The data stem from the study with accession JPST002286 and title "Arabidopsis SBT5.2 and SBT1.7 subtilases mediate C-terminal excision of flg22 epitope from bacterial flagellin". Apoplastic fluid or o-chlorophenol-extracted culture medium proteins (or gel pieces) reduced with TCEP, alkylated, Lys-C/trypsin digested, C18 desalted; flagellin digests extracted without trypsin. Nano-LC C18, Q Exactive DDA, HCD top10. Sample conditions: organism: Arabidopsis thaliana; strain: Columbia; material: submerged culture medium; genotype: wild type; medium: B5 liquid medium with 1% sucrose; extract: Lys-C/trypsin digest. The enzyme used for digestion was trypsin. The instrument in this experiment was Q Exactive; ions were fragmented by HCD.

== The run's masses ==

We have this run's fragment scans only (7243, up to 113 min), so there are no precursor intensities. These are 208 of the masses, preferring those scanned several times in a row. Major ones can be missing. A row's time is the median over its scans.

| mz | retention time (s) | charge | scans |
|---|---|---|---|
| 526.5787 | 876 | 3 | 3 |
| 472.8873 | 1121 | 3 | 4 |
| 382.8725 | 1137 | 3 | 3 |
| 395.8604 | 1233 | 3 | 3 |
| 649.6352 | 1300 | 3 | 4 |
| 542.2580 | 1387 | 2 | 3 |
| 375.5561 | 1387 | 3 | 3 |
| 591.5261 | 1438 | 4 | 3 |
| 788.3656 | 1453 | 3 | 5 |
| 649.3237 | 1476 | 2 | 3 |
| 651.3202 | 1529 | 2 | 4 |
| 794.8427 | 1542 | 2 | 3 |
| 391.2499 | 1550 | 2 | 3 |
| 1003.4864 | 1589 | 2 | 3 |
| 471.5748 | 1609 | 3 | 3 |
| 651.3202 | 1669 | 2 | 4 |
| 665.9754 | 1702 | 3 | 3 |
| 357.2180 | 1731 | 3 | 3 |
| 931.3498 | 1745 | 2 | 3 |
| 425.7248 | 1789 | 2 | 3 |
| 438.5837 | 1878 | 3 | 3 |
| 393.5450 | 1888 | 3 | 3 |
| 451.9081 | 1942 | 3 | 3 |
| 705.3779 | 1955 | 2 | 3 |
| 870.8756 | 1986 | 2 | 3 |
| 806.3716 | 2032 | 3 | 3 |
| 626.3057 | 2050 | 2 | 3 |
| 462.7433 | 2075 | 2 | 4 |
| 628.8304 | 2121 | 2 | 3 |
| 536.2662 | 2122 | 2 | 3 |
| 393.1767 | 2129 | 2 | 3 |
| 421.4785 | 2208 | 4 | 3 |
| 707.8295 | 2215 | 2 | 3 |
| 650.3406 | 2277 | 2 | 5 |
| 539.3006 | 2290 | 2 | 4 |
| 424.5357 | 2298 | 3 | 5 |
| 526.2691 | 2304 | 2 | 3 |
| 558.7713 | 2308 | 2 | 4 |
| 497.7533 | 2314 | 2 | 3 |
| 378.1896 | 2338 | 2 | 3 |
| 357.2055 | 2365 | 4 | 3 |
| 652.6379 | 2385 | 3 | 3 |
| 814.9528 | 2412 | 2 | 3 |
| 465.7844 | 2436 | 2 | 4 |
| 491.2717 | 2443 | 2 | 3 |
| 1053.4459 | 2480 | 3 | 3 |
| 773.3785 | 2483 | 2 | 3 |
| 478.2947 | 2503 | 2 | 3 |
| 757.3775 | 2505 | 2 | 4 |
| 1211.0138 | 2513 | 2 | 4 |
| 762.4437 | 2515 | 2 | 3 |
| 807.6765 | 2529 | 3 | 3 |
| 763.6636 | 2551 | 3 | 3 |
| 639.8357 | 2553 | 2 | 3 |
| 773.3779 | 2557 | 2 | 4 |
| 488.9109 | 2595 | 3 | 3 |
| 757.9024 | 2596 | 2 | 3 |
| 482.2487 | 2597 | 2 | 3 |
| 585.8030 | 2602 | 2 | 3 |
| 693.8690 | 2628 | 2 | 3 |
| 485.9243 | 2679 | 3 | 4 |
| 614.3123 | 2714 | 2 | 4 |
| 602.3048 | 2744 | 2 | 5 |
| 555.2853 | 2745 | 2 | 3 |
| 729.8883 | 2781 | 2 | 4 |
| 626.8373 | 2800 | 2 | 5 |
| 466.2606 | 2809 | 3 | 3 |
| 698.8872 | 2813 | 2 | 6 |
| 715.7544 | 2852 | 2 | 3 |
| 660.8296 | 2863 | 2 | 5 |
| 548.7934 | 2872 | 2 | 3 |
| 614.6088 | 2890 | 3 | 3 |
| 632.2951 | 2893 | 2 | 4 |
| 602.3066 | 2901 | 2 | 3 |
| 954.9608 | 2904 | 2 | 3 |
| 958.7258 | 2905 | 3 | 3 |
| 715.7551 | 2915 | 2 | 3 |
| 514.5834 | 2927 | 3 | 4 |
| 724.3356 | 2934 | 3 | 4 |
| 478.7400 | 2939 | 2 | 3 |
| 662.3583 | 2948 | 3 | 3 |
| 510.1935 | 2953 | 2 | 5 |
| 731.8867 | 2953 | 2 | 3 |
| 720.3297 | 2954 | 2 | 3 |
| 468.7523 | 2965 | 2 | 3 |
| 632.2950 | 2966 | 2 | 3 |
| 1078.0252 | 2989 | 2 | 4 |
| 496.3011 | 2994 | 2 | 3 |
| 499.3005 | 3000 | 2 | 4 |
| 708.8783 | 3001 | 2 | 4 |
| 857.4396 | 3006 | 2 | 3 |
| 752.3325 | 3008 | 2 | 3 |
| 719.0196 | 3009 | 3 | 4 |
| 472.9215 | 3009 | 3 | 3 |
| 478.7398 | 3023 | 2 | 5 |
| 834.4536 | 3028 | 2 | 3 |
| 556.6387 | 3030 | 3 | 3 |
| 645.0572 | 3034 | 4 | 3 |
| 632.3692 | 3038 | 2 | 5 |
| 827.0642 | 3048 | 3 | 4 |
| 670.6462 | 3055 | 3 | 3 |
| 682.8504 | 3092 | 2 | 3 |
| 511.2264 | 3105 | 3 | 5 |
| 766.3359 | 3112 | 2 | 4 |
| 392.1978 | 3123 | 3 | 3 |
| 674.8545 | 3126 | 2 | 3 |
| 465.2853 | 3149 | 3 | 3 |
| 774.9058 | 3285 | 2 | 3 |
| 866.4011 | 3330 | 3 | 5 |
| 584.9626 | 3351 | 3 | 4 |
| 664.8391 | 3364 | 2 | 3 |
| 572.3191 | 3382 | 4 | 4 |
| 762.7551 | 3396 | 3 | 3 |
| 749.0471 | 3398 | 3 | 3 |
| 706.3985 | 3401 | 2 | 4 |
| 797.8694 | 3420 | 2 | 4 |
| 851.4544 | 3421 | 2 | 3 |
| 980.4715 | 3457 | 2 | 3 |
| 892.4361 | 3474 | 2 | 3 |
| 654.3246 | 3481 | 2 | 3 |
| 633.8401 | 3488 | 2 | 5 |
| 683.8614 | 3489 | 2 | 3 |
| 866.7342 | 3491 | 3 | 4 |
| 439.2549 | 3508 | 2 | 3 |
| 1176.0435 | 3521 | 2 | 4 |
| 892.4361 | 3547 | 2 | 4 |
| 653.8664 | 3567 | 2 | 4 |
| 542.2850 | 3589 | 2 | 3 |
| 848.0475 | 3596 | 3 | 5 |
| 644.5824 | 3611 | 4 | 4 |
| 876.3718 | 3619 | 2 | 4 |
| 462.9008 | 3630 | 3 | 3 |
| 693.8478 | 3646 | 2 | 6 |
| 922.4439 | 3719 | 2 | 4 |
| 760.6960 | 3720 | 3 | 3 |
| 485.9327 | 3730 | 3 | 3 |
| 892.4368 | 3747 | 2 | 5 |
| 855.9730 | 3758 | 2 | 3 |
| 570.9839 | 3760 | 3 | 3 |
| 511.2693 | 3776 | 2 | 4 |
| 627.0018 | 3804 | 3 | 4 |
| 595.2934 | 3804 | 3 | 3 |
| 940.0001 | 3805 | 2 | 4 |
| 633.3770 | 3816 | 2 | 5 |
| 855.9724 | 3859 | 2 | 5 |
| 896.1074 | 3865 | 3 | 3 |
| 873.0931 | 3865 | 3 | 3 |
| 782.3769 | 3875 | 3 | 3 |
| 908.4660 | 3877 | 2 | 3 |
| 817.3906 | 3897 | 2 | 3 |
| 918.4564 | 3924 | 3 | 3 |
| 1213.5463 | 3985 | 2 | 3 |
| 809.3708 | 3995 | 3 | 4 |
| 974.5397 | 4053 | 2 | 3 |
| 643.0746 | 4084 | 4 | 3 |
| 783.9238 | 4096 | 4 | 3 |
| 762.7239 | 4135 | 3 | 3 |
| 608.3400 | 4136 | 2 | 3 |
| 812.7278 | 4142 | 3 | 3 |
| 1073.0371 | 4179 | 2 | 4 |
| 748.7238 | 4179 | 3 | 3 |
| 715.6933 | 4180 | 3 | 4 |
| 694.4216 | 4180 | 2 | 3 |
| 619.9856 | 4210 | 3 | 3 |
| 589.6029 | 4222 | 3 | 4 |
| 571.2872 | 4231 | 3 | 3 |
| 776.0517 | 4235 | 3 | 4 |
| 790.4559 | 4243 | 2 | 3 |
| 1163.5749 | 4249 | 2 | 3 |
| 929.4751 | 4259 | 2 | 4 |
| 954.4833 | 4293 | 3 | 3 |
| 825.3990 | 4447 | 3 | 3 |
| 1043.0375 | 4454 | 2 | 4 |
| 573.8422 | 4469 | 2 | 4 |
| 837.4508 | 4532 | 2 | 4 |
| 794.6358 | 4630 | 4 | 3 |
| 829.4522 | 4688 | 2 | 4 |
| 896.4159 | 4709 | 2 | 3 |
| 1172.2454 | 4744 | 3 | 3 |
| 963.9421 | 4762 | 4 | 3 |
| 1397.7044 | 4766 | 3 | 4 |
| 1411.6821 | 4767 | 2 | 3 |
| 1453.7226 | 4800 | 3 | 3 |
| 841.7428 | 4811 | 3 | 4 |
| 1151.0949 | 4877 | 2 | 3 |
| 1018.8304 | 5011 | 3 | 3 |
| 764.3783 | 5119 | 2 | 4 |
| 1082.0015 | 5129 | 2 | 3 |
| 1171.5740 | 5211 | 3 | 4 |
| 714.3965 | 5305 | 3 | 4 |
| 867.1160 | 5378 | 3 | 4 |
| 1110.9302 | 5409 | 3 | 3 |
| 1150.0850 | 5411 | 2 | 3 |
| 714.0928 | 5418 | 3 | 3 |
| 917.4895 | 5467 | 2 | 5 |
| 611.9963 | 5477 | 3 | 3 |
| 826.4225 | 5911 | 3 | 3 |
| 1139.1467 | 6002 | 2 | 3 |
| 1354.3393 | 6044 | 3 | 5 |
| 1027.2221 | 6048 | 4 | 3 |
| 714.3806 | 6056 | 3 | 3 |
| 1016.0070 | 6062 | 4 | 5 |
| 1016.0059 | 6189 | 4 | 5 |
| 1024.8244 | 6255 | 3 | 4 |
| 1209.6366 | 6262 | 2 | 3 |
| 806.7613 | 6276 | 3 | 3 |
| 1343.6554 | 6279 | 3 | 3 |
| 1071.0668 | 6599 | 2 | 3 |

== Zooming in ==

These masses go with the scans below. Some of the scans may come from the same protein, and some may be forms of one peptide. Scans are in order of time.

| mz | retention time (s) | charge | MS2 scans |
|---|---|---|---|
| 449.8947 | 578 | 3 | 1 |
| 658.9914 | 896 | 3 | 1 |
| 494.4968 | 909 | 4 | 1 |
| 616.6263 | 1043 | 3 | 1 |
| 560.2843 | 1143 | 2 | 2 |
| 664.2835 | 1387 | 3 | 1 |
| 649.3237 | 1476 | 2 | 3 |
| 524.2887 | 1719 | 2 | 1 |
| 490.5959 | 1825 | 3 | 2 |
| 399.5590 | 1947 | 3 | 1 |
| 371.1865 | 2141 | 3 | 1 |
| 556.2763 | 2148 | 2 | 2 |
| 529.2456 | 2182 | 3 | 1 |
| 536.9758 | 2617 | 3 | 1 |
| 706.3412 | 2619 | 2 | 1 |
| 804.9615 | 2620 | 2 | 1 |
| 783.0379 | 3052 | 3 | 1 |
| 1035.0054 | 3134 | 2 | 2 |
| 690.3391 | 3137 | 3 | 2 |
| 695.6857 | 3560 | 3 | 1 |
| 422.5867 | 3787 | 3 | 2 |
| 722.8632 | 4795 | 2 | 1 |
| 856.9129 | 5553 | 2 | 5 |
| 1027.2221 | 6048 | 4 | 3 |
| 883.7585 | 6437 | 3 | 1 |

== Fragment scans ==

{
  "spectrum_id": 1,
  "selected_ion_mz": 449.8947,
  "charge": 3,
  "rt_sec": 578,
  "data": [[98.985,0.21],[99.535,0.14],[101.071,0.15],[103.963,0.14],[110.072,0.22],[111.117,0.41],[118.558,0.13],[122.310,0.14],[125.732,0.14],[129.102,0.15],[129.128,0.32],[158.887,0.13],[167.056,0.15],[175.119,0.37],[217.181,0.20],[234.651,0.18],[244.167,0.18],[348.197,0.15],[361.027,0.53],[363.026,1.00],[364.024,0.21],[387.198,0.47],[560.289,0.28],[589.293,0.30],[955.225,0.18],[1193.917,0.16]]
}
Explained peaks: 175.119 = y1 +R, 387.198 = y3 +PD, 589.293 = y5 +TT, 560.289 = b5, 101.071 = imm. Q
Likeliest peptide: KLNGM(ox)AQTTPDR
Confidence: 90%
From: Non-specific lipid-transfer protein 4 (LTP4, Q9LLR6, Arabidopsis thaliana)

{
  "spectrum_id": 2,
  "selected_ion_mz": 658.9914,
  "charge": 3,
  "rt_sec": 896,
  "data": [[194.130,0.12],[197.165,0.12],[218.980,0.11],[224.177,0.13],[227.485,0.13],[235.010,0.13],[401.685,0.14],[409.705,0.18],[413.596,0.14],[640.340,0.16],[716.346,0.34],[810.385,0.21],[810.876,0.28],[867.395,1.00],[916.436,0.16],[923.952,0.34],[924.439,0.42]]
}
Explained peaks: 409.705 = y6(2+), 716.346 = y12(2+), 810.385 = y14(2+) +GM, 867.395 = y15(2+) +N, 923.952 = y16(2+) +L, 224.177 = b2-H2O
Likeliest peptide: KLNGMAQTTPDRQQAC(cam)R
Confidence: 90%
From: Non-specific lipid-transfer protein 4 (LTP4, Q9LLR6, Arabidopsis thaliana)

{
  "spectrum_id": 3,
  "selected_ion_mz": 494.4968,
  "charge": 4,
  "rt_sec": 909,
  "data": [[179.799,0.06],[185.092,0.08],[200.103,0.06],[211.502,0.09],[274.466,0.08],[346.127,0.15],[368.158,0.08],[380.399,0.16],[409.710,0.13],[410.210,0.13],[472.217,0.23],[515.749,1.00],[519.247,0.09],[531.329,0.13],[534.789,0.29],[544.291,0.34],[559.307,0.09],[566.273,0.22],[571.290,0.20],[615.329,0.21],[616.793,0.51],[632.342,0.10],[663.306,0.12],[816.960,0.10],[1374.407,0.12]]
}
Explained peaks: 409.710 = y6(2+), 515.749 = y8(2+) +PD, 566.273 = y9(2+) +T, 616.793 = y10(2+) +T, 544.291 = b5, 615.329 = b6 +A, 200.103 = internal AQ, 410.210 = y6(2+) isotope
Likeliest peptide: KLNGMAQTTPDRQQAC(cam)R
Confidence: 90%
From: Non-specific lipid-transfer protein 4 (LTP4, Q9LLR6, Arabidopsis thaliana)

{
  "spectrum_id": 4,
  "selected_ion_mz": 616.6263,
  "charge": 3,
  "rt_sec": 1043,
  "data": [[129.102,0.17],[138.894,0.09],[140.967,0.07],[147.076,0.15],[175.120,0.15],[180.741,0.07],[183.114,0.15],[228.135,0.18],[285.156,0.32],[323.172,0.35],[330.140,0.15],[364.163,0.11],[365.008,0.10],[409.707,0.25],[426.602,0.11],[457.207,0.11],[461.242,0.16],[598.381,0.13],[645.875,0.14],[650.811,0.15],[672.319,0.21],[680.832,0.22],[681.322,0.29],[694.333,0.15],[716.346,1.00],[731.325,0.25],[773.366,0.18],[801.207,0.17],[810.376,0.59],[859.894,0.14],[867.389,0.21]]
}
Explained peaks: 175.120 = y1 +R, 409.707 = y6(2+), 680.832 = y11(2+), 810.376 = y14(2+) +GMA, 867.389 = y15(2+) +N, 228.135 = b2 +LN, 285.156 = b3 +G, 716.346 = b7, 672.319 = y11-NH3(2+)
Likeliest peptide: LNGMAQTTPDRQQAC(cam)R as its M+1 isotope
Confidence: 85%
Also possible: another sequence or form (prob. 15%)
From: Non-specific lipid-transfer protein 4 (LTP4, Q9LLR6, Arabidopsis thaliana)

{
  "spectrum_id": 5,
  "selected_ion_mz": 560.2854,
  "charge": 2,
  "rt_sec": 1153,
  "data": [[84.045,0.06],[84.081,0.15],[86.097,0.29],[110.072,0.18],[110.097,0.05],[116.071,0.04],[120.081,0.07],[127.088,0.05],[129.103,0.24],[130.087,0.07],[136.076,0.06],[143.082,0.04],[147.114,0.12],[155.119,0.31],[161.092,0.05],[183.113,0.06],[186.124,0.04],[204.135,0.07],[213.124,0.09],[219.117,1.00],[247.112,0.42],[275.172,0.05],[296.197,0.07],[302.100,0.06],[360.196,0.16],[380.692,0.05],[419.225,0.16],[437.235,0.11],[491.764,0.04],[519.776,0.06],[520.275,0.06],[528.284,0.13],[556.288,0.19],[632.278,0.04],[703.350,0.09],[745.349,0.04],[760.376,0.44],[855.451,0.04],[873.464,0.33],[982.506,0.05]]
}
Explained peaks: 147.114 = y1 +K, 204.135 = y2 +G, 275.172 = y3 +A, 419.225 = y5 +GS, 556.288 = y6 +H, 703.350 = y7 +F, 760.376 = y8 +G, 380.692 = y8(2+), 873.464 = y9 +I, 437.235 = y9(2+), 247.112 = b2 +M(ox)V, 360.196 = b3 +I, 129.103 = y1-H2O, 130.087 = y1-NH3, 186.124 = y2-H2O, 855.451 = y9-H2O, 183.113 = b2-CH4SO, 296.197 = b3-CH4SO, 219.117 = a2, 528.284 = parent-CH4SO(2+), 84.081 = imm. K-NH3, 86.097 = imm. L/I, 110.072 = imm. H, 120.081 = imm. F
Likeliest peptide: M(ox)VIGFHGSAGK
Confidence: 99%
From: Jacalin-related lectin 10 (JAL10, Q8GWI7, Arabidopsis thaliana)

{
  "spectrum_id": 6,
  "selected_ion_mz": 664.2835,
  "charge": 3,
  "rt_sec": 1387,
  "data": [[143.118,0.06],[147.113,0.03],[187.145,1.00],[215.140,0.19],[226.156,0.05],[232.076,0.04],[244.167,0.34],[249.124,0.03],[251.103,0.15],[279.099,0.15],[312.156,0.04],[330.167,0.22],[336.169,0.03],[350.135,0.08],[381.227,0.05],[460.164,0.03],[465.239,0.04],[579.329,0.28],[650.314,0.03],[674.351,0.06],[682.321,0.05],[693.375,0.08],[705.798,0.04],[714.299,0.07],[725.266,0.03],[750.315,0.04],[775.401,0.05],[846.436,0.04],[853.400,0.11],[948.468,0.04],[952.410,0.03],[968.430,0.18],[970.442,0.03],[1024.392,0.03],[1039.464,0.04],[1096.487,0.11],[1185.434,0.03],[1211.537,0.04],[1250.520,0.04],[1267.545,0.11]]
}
Explained peaks: 147.113 = y1 +K, 244.167 = y2 +P, 381.227 = y3 +H, 579.329 = y5 +PT, 693.375 = y6 +N, 853.400 = y7 +C(cam), 968.430 = y8 +D, 1039.464 = y9 +A, 1096.487 = y10 +G, 1267.545 = y12 +GN, 714.299 = y13(2+) +C(cam), 215.140 = b2 +TL, 330.167 = b3 +D, 226.156 = y2-H2O, 1250.520 = y12-NH3, 312.156 = b3-H2O, 187.145 = a2, 232.076 = internal AC(cam), 251.103 = internal DY-CO, 279.099 = internal DY, 336.169 = internal PTH, 350.135 = internal DYA
Likeliest peptide: TLDYAC(cam)GNGADC(cam)NPTHPK
Confidence: 99%
From: PLASMODESMATA CALLOSE-BINDING PROTEIN 2 (PDCB2, Q9SD84, Arabidopsis thaliana)

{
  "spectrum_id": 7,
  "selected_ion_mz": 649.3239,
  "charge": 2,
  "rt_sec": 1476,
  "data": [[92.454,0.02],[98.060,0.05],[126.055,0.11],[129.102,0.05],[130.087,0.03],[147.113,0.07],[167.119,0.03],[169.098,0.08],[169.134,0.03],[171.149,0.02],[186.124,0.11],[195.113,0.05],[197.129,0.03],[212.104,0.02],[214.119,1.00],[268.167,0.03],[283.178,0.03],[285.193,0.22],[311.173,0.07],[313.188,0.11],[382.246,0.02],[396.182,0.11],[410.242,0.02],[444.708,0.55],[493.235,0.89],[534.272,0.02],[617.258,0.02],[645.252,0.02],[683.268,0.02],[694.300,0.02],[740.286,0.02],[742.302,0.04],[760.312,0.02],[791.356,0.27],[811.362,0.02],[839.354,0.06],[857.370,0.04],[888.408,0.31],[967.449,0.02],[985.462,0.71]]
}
Explained peaks: 147.113 = y1 +K, 534.272 = y5, 694.300 = y6 +C(cam), 791.356 = y7 +P, 396.182 = y7(2+), 888.408 = y8 +P, 444.708 = y8(2+), 985.462 = y9 +P, 493.235 = y9(2+), 214.119 = b3 +GGV, 313.188 = b4 +V, 410.242 = b5 +P, 129.102 = y1-H2O, 130.087 = y1-NH3, 285.193 = y3-H2O, 186.124 = a3, 382.246 = a5, 167.119 = internal PP-CO, 169.134 = internal VP-CO, 195.113 = internal PP, 197.129 = internal VP, 645.252 = internal PC(cam)C(cam)AGV, 683.268 = internal PPPC(cam)C(cam)A
Likeliest peptide: GGVVPPPC(cam)C(cam)AGVK
Confidence: 99%
From: Non-specific lipid-transfer protein 4 (LTP4, Q9LLR6, Arabidopsis thaliana)

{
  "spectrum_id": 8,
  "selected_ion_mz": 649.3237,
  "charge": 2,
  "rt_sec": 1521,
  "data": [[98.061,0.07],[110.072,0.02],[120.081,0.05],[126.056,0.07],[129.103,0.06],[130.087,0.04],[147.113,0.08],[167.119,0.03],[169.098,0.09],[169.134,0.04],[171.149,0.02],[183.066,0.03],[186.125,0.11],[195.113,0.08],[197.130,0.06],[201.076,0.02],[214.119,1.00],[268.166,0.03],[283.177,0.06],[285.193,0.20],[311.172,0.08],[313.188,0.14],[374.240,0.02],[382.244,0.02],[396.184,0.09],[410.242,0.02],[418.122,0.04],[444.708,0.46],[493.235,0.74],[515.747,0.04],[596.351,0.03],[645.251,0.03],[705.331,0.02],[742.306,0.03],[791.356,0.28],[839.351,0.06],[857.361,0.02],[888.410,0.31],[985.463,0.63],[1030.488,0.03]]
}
The same precursor as scan 7. Shared peaks include that scan's b5, y1, y7, y7(2+), y8, y8(2+), y9 and y9(2+).
Explained peaks: 147.113 = y1 +K, 374.240 = y4 +AGV, 791.356 = y7 +PC(cam)C(cam), 396.184 = y7(2+), 888.410 = y8 +P, 444.708 = y8(2+), 985.463 = y9 +P, 493.235 = y9(2+), 214.119 = b3 +GGV, 313.188 = b4 +V, 410.242 = b5 +P, 129.103 = y1-H2O, 130.087 = y1-NH3, 285.193 = y3-H2O, 186.125 = a3, 382.244 = a5, 167.119 = internal PP-CO, 169.134 = internal VP-CO, 195.113 = internal PP, 197.130 = internal VP, 418.122 = internal PC(cam)C(cam), 645.251 = internal PC(cam)C(cam)AGV
Likeliest peptide: GGVVPPPC(cam)C(cam)AGVK
Confidence: 99%
From: Non-specific lipid-transfer protein 4 (LTP4, Q9LLR6, Arabidopsis thaliana)

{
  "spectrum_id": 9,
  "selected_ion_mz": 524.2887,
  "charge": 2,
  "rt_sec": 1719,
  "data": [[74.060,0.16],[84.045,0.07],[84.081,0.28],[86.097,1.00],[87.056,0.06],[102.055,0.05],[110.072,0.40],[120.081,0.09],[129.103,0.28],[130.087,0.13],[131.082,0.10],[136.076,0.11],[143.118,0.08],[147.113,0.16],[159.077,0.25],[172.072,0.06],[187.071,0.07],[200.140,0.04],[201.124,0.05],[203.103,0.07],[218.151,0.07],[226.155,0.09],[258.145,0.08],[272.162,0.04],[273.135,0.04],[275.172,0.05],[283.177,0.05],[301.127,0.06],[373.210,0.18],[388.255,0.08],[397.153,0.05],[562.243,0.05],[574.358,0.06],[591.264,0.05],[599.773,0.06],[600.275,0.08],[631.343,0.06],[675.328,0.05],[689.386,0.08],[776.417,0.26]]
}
Explained peaks: 147.113 = y1 +K, 275.172 = y2 +Q, 388.255 = y3 +L, 574.358 = y5 +SV, 689.386 = y6 +D, 776.417 = y7 +S, 159.077 = b2 +TG, 272.162 = b3 +L, 129.103 = y1-H2O, 130.087 = y1-NH3, 258.145 = y2-NH3, 74.060 = a1, 131.082 = a2, 201.124 = internal LS, 84.045 = imm. Q-NH3, 84.081 = imm. K-NH3, 86.097 = imm. L/I
Likeliest peptide: TGLSDSVLQK
Confidence: 99%
From: PLASMODESMATA CALLOSE-BINDING PROTEIN 2 (PDCB2, Q9SD84, Arabidopsis thaliana)

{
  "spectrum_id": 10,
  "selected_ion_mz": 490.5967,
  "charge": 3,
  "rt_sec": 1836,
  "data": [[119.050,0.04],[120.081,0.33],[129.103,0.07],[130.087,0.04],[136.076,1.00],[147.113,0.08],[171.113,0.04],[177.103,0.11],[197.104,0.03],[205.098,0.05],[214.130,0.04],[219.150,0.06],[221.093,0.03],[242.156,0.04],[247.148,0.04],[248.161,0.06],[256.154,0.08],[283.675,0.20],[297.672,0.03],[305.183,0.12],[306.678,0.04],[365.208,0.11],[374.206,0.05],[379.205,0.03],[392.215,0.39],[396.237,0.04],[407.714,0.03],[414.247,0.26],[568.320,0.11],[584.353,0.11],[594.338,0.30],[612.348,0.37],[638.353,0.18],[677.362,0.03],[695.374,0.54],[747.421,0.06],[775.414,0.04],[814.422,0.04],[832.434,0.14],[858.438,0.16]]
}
Explained peaks: 147.113 = y1 +K, 248.161 = y2 +T, 305.183 = y3 +G, 392.215 = y4 +S, 638.353 = y6 +FV, 695.374 = y7 +G, 858.438 = y8 +Y, 214.130 = b2 +GR, 414.247 = b4 +IS, 256.154 = b5(2+) +P, 612.348 = b6 +T, 306.678 = b6(2+), 775.414 = b7 +Y, 832.434 = b8 +G, 129.103 = y1-H2O, 130.087 = y1-NH3, 374.206 = y4-H2O, 677.362 = y7-H2O, 197.104 = b2-NH3, 396.237 = b4-H2O, 247.148 = b5-H2O(2+), 594.338 = b6-H2O, 297.672 = b6-H2O(2+), 379.205 = b7-H2O(2+), 814.422 = b8-H2O, 407.714 = b8-H2O(2+), 584.353 = a6, 747.421 = a7, 177.103 = internal GF-CO, 205.098 = internal GF, 221.093 = internal YG, 120.081 = imm. F, 136.076 = imm. Y
Likeliest peptide: GRISPTYGFVSGTK
Confidence: 99%
From: Jacalin-related lectin 10 (JAL10, Q8GWI7, Arabidopsis thaliana)

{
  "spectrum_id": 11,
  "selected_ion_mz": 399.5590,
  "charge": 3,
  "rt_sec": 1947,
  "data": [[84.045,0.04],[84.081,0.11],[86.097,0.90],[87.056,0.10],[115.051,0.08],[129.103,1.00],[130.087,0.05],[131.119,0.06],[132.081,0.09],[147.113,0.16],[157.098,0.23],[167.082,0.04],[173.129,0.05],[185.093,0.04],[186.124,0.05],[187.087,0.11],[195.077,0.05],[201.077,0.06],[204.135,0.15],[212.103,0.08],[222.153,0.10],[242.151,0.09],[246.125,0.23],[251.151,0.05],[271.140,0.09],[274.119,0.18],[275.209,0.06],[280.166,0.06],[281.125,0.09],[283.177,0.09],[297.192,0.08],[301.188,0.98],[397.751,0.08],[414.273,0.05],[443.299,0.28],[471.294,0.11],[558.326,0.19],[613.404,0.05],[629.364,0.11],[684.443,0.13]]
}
Explained peaks: 147.113 = y1 +K, 204.135 = y2 +G, 301.188 = y3 +P, 414.273 = y4 +L, 471.294 = y5 +G, 558.326 = y6 +S, 629.364 = y7 +A, 157.098 = b2 +GV, 271.140 = b3 +N, 130.087 = y1-NH3, 186.124 = y2-H2O, 283.177 = y3-H2O, 129.103 = a2, 167.082 = internal PS-H2O, 185.093 = internal PS, 212.103 = internal NP, 84.081 = imm. K-NH3, 86.097 = imm. L/I, 87.056 = imm. N
Likeliest peptide: GVNPSLASGLPGK
Confidence: 99%
From: Non-specific lipid-transfer protein 4 (LTP4, Q9LLR6, Arabidopsis thaliana)

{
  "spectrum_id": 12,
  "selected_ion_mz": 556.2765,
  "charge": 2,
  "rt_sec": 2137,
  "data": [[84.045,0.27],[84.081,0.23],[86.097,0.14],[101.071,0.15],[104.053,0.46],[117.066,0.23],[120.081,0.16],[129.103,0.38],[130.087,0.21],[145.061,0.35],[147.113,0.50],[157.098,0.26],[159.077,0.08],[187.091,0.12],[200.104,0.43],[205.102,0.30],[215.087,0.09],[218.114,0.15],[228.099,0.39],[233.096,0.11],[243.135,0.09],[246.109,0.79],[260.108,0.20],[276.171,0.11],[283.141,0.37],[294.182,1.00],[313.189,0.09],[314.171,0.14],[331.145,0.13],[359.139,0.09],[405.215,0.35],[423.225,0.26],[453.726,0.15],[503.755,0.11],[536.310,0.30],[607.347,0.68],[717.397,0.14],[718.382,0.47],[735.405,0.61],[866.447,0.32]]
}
Explained peaks: 147.113 = y1 +K, 294.182 = y2 +F, 423.225 = y3 +E, 536.310 = y4 +L, 607.347 = y5 +A, 735.405 = y6 +Q, 866.447 = y7 +M, 145.061 = b2 +SG, 246.109 = b3 +T, 129.103 = y1-H2O, 130.087 = y1-NH3, 276.171 = y2-H2O, 405.215 = y3-H2O, 717.397 = y6-H2O, 718.382 = y6-NH3, 503.755 = y9-H2O(2+), 228.099 = b3-H2O, 359.139 = b4-H2O, 117.066 = a2, 218.114 = a3, 159.077 = internal GT, 200.104 = internal QA, 205.102 = internal TM-CO, 215.087 = internal TM-H2O, 233.096 = internal TM, 243.135 = internal LE, 260.108 = internal MQ, 313.189 = internal QAL, 314.171 = internal ALE, 331.145 = internal MQA, 84.045 = imm. E-H2O, 84.081 = imm. K-NH3, 86.097 = imm. L/I, 101.071 = imm. Q, 104.053 = imm. M, 120.081 = imm. F
Likeliest peptide: SGTMQALEFK
Confidence: 99%
From: Jacalin-related lectin 10 (JAL10, Q8GWI7, Arabidopsis thaliana)

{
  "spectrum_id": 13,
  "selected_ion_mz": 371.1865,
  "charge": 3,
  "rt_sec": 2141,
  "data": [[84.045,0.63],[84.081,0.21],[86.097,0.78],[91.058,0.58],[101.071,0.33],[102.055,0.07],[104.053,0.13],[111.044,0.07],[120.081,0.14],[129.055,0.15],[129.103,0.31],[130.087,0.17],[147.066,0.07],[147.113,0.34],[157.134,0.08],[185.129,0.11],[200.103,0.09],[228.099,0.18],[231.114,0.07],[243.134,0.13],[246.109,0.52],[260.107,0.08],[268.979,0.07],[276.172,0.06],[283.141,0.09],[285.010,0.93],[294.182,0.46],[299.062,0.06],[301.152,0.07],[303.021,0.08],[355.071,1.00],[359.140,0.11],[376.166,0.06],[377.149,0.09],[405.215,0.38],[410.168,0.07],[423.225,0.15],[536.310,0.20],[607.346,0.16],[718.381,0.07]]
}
Same neutral mass as scan 12, in a different charge state and at about the same time. Shared peaks include that scan's b3, y1, y2, y3, y4 and y5.
Explained peaks: 147.113 = y1 +K, 294.182 = y2 +F, 423.225 = y3 +E, 536.310 = y4 +L, 607.346 = y5 +A, 246.109 = b3 +SGT, 377.149 = b4 +M, 129.103 = y1-H2O, 130.087 = y1-NH3, 276.172 = y2-H2O, 405.215 = y3-H2O, 718.381 = y6-NH3, 228.099 = b3-H2O, 359.140 = b4-H2O, 157.134 = internal AL-CO, 185.129 = internal AL, 200.103 = internal QA, 243.134 = internal LE, 260.107 = internal MQ, 84.045 = imm. E-H2O, 84.081 = imm. K-NH3, 86.097 = imm. L/I, 101.071 = imm. Q, 102.055 = imm. E, 104.053 = imm. M, 120.081 = imm. F
Likeliest peptide: SGTMQALEFK
Confidence: 99%
From: Jacalin-related lectin 10 (JAL10, Q8GWI7, Arabidopsis thaliana)

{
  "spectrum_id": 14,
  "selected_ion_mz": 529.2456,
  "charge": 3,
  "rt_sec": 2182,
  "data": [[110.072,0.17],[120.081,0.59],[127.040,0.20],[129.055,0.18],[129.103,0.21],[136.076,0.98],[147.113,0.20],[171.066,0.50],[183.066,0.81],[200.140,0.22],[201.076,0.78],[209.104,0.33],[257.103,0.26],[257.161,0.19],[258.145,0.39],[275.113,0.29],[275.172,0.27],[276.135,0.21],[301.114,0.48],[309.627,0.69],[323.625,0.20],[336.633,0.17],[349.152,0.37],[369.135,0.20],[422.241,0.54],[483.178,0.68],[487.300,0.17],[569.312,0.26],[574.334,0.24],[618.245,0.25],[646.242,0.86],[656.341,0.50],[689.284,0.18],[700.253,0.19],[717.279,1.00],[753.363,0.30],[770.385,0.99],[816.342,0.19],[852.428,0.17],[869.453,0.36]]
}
Explained peaks: 147.113 = y1 +K, 275.172 = y2 +Q, 422.241 = y3 +F, 569.312 = y4 +F, 656.341 = y5 +S, 770.385 = y6 +N, 869.453 = y7 +V, 209.104 = b2 +AH, 369.135 = b3 +C(cam), 483.178 = b4 +N, 646.242 = b5 +Y, 323.625 = b5(2+), 717.279 = b6 +A, 816.342 = b7 +V, 129.103 = y1-H2O, 257.161 = y2-H2O, 258.145 = y2-NH3, 753.363 = y6-NH3, 852.428 = y7-NH3, 700.253 = b6-NH3, 618.245 = a5, 689.284 = a6, 276.135 = internal FQ, 349.152 = internal NYA, 110.072 = imm. H, 120.081 = imm. F, 136.076 = imm. Y
Likeliest peptide: AHC(cam)NYAVNSFFQK
Confidence: 99%
From: PLASMODESMATA CALLOSE-BINDING PROTEIN 2 (PDCB2, Q9SD84, Arabidopsis thaliana)

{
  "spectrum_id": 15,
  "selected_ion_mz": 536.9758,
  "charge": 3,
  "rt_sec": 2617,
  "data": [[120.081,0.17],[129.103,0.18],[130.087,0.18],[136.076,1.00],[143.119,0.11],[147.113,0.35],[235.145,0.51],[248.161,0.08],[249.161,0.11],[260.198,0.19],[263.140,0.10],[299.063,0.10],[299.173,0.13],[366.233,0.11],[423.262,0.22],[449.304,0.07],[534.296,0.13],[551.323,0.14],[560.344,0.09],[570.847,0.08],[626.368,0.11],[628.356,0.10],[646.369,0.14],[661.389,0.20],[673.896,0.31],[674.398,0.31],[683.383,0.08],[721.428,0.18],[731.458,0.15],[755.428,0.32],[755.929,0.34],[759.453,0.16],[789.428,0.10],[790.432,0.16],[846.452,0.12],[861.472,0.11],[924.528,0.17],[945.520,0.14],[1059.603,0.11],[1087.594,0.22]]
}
Explained peaks: 147.113 = y1 +K, 260.198 = y2 +I, 423.262 = y3 +Y, 551.323 = y4 +Q, 721.428 = y6 +GI, 673.896 = y12(2+), 755.428 = y13(2+) +Y, 263.140 = b2 +VY, 646.369 = b6, 759.453 = b7 +L, 945.520 = b9 +EG, 129.103 = y1-H2O, 130.087 = y1-NH3, 534.296 = y4-NH3, 628.356 = b6-H2O, 235.145 = a2, 731.458 = a7, 299.173 = internal GIQ, 136.076 = imm. Y, 674.398 = y12(2+) isotope, 755.929 = y13(2+) isotope
Likeliest peptide: VYIRGGLEGIQYIK
Confidence: 99%
From: Jacalin-related lectin 10 (JAL10, Q8GWI7, Arabidopsis thaliana) (or a close relative)

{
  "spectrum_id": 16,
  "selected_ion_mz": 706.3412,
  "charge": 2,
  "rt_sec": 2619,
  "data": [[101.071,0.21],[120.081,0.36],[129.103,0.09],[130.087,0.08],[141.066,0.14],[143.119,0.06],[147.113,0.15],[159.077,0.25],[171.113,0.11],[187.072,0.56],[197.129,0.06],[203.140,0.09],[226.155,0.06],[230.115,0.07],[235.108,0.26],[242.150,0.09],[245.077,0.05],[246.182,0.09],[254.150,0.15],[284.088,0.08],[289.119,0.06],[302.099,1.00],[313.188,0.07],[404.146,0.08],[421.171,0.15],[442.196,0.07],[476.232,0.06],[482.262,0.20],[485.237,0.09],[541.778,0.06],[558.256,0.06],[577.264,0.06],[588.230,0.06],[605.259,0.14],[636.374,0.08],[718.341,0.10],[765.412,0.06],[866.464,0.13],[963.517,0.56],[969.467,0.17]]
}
Explained peaks: 147.113 = y1 +K, 246.182 = y2 +V, 636.374 = y5 +NYI, 765.412 = y6 +E, 866.464 = y7 +T, 963.517 = y8 +P, 482.262 = y8(2+), 187.072 = b2 +GE, 302.099 = b3 +D, 129.103 = y1-H2O, 130.087 = y1-NH3, 284.088 = b3-H2O, 159.077 = a2, 245.077 = internal ED, 442.196 = internal PTEN, 605.259 = internal PTENY, 718.341 = internal PTENYI, 120.081 = imm. F
Likeliest peptide: GEDFPTENYIVK
Confidence: 99%
From: Formate dehydrogenase, chloroplastic/mitochondrial (FDH1, Q9S7E4, Arabidopsis thaliana)

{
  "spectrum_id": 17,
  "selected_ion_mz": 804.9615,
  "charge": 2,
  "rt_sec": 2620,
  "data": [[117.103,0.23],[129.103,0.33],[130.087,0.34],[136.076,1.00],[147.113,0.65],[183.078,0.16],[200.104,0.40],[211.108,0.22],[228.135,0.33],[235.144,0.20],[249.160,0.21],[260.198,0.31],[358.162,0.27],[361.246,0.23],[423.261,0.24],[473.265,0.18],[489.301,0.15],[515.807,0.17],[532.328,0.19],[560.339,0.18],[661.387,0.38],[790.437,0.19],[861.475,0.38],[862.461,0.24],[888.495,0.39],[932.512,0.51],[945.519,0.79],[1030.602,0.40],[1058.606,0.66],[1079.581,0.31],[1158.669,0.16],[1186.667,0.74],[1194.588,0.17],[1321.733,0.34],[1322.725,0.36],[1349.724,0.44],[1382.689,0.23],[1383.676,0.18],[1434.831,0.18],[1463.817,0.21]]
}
The same neutral mass as scan 15, in a different charge state and at about the same time. The peaks in common include scan 15's b9, y1, y2 and y3.
Explained peaks: 147.113 = y1 +K, 260.198 = y2 +I, 423.261 = y3 +Y, 532.328 = b4, 888.495 = b8, 945.519 = b9 +G, 473.265 = b9(2+), 1058.606 = b10 +I, 1186.667 = b11 +Q, 1349.724 = b12 +Y, 129.103 = y1-H2O, 130.087 = y1-NH3, 235.144 = a2, 1030.602 = a10, 1158.669 = a11, 1321.733 = a12, 228.135 = internal GGL, 136.076 = imm. Y
Likeliest peptide: VYIRGGLEGIQYIK
Confidence: 99%
From: Jacalin-related lectin 10 (JAL10, Q8GWI7, Arabidopsis thaliana) (or a close relative)

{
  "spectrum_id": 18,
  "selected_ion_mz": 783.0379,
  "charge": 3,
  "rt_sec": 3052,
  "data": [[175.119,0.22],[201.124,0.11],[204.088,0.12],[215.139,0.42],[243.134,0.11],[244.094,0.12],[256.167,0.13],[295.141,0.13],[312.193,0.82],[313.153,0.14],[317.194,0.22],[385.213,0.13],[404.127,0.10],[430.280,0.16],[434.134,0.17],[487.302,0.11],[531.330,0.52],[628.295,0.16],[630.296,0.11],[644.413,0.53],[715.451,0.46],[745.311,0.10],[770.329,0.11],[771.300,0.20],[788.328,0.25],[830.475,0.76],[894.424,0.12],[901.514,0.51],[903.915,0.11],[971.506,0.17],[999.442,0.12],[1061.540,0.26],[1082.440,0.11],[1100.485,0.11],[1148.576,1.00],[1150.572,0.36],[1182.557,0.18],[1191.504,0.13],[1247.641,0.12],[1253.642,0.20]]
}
Explained peaks: 175.119 = y1 +R, 317.194 = y3 +AA, 430.280 = y4 +L, 531.330 = y5 +T, 644.413 = y6 +L, 715.451 = y7 +A, 830.475 = y8 +D, 901.514 = y9 +A, 1061.540 = y10 +C(cam), 1148.576 = y11 +S, 1247.641 = y12 +V, 256.167 = b3 +AAL, 385.213 = b4 +E, 628.295 = b6 +NE, 788.328 = b7 +C(cam), 1100.485 = b10 +PNT, 771.300 = b7-NH3, 201.124 = internal TV, 215.139 = internal LT, 243.134 = internal LE, 244.094 = internal EN, 295.141 = internal PNT-H2O, 313.153 = internal PNT, 404.127 = internal NEC(cam), 434.134 = internal SC(cam)AD
Likeliest peptide: AALENEC(cam)PNTVSC(cam)ADALTLAAR
Confidence: 99%
From: Peroxidase 15 (PER15, Q9SI16, Arabidopsis thaliana) (or a close relative)

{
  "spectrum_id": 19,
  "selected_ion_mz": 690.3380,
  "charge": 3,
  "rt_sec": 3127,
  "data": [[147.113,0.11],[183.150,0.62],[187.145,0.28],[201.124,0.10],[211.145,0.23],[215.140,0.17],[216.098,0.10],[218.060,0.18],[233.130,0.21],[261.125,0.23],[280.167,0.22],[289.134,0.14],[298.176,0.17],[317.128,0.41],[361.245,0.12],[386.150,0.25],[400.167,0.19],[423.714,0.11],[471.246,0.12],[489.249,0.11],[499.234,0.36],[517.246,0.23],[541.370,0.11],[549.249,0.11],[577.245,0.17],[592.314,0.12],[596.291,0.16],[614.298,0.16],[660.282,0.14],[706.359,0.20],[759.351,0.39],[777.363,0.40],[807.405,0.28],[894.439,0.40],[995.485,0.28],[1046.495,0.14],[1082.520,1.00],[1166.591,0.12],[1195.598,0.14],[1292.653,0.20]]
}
Explained peaks: 147.113 = y1 +K, 361.245 = y3 +TI, 592.314 = y5 +C(cam)A, 706.359 = y6 +N, 807.405 = y7 +T, 894.439 = y8 +S, 995.485 = y9 +T, 1082.520 = y10 +S, 1195.598 = y11 +I, 1292.653 = y12 +P, 218.060 = b2 +C(cam)G, 317.128 = b3 +V, 517.246 = b5 +SI, 614.298 = b6 +P, 777.363 = b7 +Y, 386.150 = b4-H2O, 499.234 = b5-H2O, 596.291 = b6-H2O, 759.351 = b7-H2O, 289.134 = a3, 489.249 = a5, 183.150 = internal IP-CO, 187.145 = internal TI-CO, 201.124 = internal SI, 211.145 = internal IP, 215.140 = internal TI, 216.098 = internal TN, 233.130 = internal PY-CO, 261.125 = internal PY, 280.167 = internal SIP-H2O, 298.176 = internal SIP
Likeliest peptide: C(cam)GVSIPYPISTSTNC(cam)ATIK
Confidence: 99%
From: Non-specific lipid-transfer protein 4 (LTP4, Q9LLR6, Arabidopsis thaliana)

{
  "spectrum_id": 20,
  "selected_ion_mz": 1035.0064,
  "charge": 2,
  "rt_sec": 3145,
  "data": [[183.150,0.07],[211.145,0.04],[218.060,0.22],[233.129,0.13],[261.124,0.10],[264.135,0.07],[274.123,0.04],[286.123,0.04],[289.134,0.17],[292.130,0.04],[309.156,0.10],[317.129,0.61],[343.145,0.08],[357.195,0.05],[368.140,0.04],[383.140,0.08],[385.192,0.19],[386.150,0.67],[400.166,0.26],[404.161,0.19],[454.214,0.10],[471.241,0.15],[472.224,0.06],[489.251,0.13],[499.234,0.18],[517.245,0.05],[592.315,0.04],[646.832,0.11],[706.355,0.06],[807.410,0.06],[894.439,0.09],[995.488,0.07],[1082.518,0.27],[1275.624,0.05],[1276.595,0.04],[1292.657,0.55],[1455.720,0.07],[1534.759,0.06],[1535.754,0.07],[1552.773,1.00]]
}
The same neutral mass as scan 19, in a different charge state and at about the same time. Shared peaks include that scan's b5, y5, y6, y7, y8, y9, y10 and y12.
Explained peaks: 592.315 = y5, 706.355 = y6 +N, 807.410 = y7 +T, 894.439 = y8 +S, 995.488 = y9 +T, 1082.518 = y10 +S, 1292.657 = y12 +PI, 646.832 = y12(2+), 1455.720 = y13 +Y, 1552.773 = y14 +P, 218.060 = b2 +C(cam)G, 317.129 = b3 +V, 404.161 = b4 +S, 517.245 = b5 +I, 1275.624 = y12-NH3, 1534.759 = y14-H2O, 1535.754 = y14-NH3, 386.150 = b4-H2O, 499.234 = b5-H2O, 289.134 = a3, 489.251 = a5, 183.150 = internal IP-CO, 211.145 = internal IP, 233.129 = internal PY-CO, 261.124 = internal PY
Likeliest peptide: C(cam)GVSIPYPISTSTNC(cam)ATIK
Confidence: 99%
From: Non-specific lipid-transfer protein 4 (LTP4, Q9LLR6, Arabidopsis thaliana)

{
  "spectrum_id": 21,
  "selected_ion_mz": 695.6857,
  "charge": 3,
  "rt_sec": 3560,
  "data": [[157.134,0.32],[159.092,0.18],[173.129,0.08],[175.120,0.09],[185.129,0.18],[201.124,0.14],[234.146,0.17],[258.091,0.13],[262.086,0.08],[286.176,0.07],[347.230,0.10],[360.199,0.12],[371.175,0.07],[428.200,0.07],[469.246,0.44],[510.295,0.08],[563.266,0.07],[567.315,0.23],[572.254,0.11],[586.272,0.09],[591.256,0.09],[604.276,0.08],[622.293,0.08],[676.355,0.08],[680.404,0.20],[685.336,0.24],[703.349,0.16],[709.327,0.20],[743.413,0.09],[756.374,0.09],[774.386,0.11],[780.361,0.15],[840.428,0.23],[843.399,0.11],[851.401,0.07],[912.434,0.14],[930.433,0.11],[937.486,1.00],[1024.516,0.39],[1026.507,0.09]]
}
Explained peaks: 234.146 = y2 +SK, 347.230 = y3 +L, 510.295 = y4 +Y, 567.315 = y5 +G, 680.404 = y6 +L, 840.428 = y7 +C(cam), 937.486 = y8 +P, 469.246 = y8(2+), 1024.516 = y9 +S, 185.129 = b2 +AI, 286.176 = b3 +T, 604.276 = b6 +C(cam)GT, 703.349 = b7 +V, 774.386 = b8 +A, 428.200 = b4-H2O, 586.272 = b6-H2O, 685.336 = b7-H2O, 756.374 = b8-H2O, 843.399 = b9-H2O, 930.433 = b10-H2O, 157.134 = a2, 173.129 = internal TV-CO, 201.124 = internal TV, 258.091 = internal PC(cam), 262.086 = internal TC(cam), 371.175 = internal PC(cam)L
Likeliest peptide: AITC(cam)GTVASSLSPC(cam)LGYLSK
Confidence: 99%
From: Non-specific lipid-transfer protein 4 (LTP4, Q9LLR6, Arabidopsis thaliana)

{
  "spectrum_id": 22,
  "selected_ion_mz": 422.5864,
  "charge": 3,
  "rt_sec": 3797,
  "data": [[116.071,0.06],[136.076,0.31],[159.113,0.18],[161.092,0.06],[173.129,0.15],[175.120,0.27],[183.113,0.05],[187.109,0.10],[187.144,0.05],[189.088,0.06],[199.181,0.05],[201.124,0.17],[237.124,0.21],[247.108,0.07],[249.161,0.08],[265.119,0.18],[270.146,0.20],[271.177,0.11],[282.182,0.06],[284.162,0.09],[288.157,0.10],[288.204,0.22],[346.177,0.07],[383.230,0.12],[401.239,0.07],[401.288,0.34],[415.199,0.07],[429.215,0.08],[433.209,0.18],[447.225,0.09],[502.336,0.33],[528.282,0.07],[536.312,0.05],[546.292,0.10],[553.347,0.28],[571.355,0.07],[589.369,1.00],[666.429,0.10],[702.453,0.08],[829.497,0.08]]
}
Explained peaks: 175.120 = y1 +R, 288.204 = y2 +I, 401.288 = y3 +L, 502.336 = y4 +T, 589.369 = y5 +S, 702.453 = y6 +I, 201.124 = b2 +IS, 401.239 = b4 +VT, 271.177 = y2-NH3, 571.355 = y5-H2O, 183.113 = b2-H2O, 282.182 = b3-H2O, 383.230 = b4-H2O, 546.292 = b5-H2O, 173.129 = a2, 159.113 = internal SV-CO, 161.092 = internal ST-CO, 187.109 = internal SV, 189.088 = internal ST, 237.124 = internal TY-CO, 247.108 = internal TY-H2O, 265.119 = internal TY, 270.146 = internal SVT-H2O, 288.157 = internal SVT, 136.076 = imm. Y
Likeliest peptide: ISVTYISTLIR
Confidence: 99%
From: Jacalin-related lectin 10 (JAL10, Q8GWI7, Arabidopsis thaliana)

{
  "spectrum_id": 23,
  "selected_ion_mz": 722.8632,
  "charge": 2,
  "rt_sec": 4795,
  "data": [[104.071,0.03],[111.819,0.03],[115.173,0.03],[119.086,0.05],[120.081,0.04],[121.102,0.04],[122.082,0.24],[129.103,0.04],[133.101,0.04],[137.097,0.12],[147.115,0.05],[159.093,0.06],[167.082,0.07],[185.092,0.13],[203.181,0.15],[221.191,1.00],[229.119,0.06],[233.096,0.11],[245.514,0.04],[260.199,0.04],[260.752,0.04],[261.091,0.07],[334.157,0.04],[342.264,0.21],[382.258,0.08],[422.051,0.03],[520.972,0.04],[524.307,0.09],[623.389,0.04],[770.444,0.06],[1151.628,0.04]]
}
Explained peaks: 147.115 = y1 +K, 260.199 = y2 +I, 524.307 = y4 +TY, 770.444 = y6 +FV, 261.091 = b2 +EM, 129.103 = y1-H2O, 233.096 = a2, 120.081 = imm. F, 159.093 = imm. W
Likeliest peptide: EMLDWFVTYIK
Confidence: 99%
From: Dienelactone hydrolase domain-containing protein (At3g23600, A0A654FBX6, Arabidopsis thaliana)

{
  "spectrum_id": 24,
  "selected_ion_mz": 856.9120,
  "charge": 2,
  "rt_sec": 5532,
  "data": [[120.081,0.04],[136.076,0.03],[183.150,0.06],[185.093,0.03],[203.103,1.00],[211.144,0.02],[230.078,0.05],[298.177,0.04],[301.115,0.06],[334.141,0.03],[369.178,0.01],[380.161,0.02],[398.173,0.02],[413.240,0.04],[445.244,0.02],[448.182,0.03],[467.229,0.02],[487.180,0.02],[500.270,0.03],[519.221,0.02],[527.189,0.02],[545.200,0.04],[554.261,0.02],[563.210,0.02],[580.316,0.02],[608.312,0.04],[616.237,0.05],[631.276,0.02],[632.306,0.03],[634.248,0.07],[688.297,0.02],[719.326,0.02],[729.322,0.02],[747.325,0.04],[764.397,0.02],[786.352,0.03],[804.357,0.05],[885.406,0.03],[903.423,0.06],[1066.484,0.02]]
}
Explained peaks: 203.103 = y2 +PS, 413.240 = y4 +PI, 500.270 = y5 +S, 230.078 = b3 +DGG, 301.115 = b4 +A, 448.182 = b5 +F, 563.210 = b6 +D, 634.248 = b7 +A, 747.325 = b8 +I, 804.357 = b9 +G, 903.423 = b10 +V, 1066.484 = b11 +Y, 185.093 = y2-H2O, 298.177 = y3-H2O, 545.200 = b6-H2O, 616.237 = b7-H2O, 729.322 = b8-H2O, 786.352 = b9-H2O, 885.406 = b10-H2O, 183.150 = internal PI-CO, 211.144 = internal PI, 334.141 = internal AFD, 380.161 = internal YFS-H2O, 398.173 = internal YFS, 445.244 = internal FSPI, 467.229 = internal GVYF, 120.081 = imm. F, 136.076 = imm. Y
Likeliest peptide: DGGAFDAIGVYFSPIPS
Confidence: 99%
From: Jacalin-related lectin 10 (JAL10, Q8GWI7, Arabidopsis thaliana)

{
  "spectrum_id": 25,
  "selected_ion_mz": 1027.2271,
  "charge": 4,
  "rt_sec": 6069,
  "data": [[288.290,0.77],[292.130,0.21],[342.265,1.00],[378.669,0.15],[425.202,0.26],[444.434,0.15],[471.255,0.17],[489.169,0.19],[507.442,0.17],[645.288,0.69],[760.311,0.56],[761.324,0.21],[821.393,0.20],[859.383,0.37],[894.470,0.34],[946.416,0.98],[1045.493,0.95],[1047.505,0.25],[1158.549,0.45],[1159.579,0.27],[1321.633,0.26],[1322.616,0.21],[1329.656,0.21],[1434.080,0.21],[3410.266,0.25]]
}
Explained peaks: 425.202 = y3 +YDK, 645.288 = y5 +GY, 760.311 = y6 +D, 859.383 = y7 +V, 946.416 = y8 +S, 1045.493 = y9 +V, 1158.549 = y10 +I, 1321.633 = y11 +Y, 894.470 = b9, 1329.656 = b14, 821.393 = b17-H2O(2+), 292.130 = internal YQ
Likeliest peptide: TIDASIHGVSGSGFTQTFEIDYQNSEYIVSVDGYYDK
Confidence: 90%
From: Jacalin-related lectin 10 (JAL10, Q8GWI7, Arabidopsis thaliana)

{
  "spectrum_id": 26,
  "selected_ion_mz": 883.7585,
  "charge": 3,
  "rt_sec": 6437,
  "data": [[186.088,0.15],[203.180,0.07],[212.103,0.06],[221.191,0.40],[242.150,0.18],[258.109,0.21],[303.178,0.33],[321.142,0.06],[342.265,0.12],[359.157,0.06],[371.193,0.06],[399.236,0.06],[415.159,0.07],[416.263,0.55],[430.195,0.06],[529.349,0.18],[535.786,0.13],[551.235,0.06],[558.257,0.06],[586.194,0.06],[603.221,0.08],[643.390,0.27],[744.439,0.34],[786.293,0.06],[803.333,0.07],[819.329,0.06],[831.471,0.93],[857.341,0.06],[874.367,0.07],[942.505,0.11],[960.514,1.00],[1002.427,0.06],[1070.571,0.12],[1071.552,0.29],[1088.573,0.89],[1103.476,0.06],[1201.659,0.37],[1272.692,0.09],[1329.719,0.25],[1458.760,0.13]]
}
Explained peaks: no assignments
Likeliest peptide: unidentified

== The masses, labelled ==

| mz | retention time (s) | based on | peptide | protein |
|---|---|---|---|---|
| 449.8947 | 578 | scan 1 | KLNGM(ox)AQTTPDR | LTP4 |
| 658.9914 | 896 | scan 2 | KLNGMAQTTPDRQQAC(cam)R | LTP4 |
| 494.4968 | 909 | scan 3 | KLNGMAQTTPDRQQAC(cam)R | LTP4 |
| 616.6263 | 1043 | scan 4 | LNGMAQTTPDRQQAC(cam)R as its M+1 isotope | LTP4 |
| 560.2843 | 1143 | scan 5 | M(ox)VIGFHGSAGK | JAL10 |
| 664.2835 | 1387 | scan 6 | TLDYAC(cam)GNGADC(cam)NPTHPK | PDCB2 |
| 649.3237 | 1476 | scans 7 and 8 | GGVVPPPC(cam)C(cam)AGVK | LTP4 |
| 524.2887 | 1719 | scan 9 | TGLSDSVLQK | PDCB2 |
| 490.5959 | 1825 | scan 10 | GRISPTYGFVSGTK | JAL10 |
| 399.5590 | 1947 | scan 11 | GVNPSLASGLPGK | LTP4 |
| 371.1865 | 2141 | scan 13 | SGTMQALEFK | JAL10 |
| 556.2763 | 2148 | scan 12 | SGTMQALEFK | JAL10 |
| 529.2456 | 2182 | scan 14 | AHC(cam)NYAVNSFFQK | PDCB2 |
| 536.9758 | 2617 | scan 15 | VYIRGGLEGIQYIK | JAL10 (or a close relative) |
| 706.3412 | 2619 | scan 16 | GEDFPTENYIVK | FDH1 |
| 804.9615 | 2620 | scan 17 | VYIRGGLEGIQYIK | JAL10 (or a close relative) |
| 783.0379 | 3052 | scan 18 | AALENEC(cam)PNTVSC(cam)ADALTLAAR | PER15 (or a close relative) |
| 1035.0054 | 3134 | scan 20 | C(cam)GVSIPYPISTSTNC(cam)ATIK | LTP4 |
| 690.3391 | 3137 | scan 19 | C(cam)GVSIPYPISTSTNC(cam)ATIK | LTP4 |
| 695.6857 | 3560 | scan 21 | AITC(cam)GTVASSLSPC(cam)LGYLSK | LTP4 |
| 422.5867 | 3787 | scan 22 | ISVTYISTLIR | JAL10 |
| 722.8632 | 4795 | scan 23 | EMLDWFVTYIK | Dienelactone hydrolase domain-containing protein (A0A654FBX6) |
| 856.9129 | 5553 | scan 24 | DGGAFDAIGVYFSPIPS | JAL10 |
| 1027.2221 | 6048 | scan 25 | TIDASIHGVSGSGFTQTFEIDYQNSEYIVSVDGYYDK | JAL10 |
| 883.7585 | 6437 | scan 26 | not assigned | - |

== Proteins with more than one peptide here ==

- Scans 1, 2, 3, 4, 7, 8, 11, 19, 20 and 21: 7 peptides of Non-specific lipid-transfer protein 4 (LTP4, Q9LLR6, Arabidopsis thaliana). These scans cover residues 24-73 and 81-112 of its 112 residues.
- Scans 5, 10, 12, 13, 15, 17, 22, 24 and 25: 7 peptides of Jacalin-related lectin 10 (JAL10, Q8GWI7, Arabidopsis thaliana). These scans cover residues 49-62, 71-117, 144-154, 195-205, 269-282 and 299-315 of its 315 residues. 1 of the peptides could also come from a close relative.
- Scans 6, 9 and 14: 3 peptides of PLASMODESMATA CALLOSE-BINDING PROTEIN 2 (PDCB2, Q9SD84, Arabidopsis thaliana). These scans cover residues 26-53 and 64-76 of its 194 residues.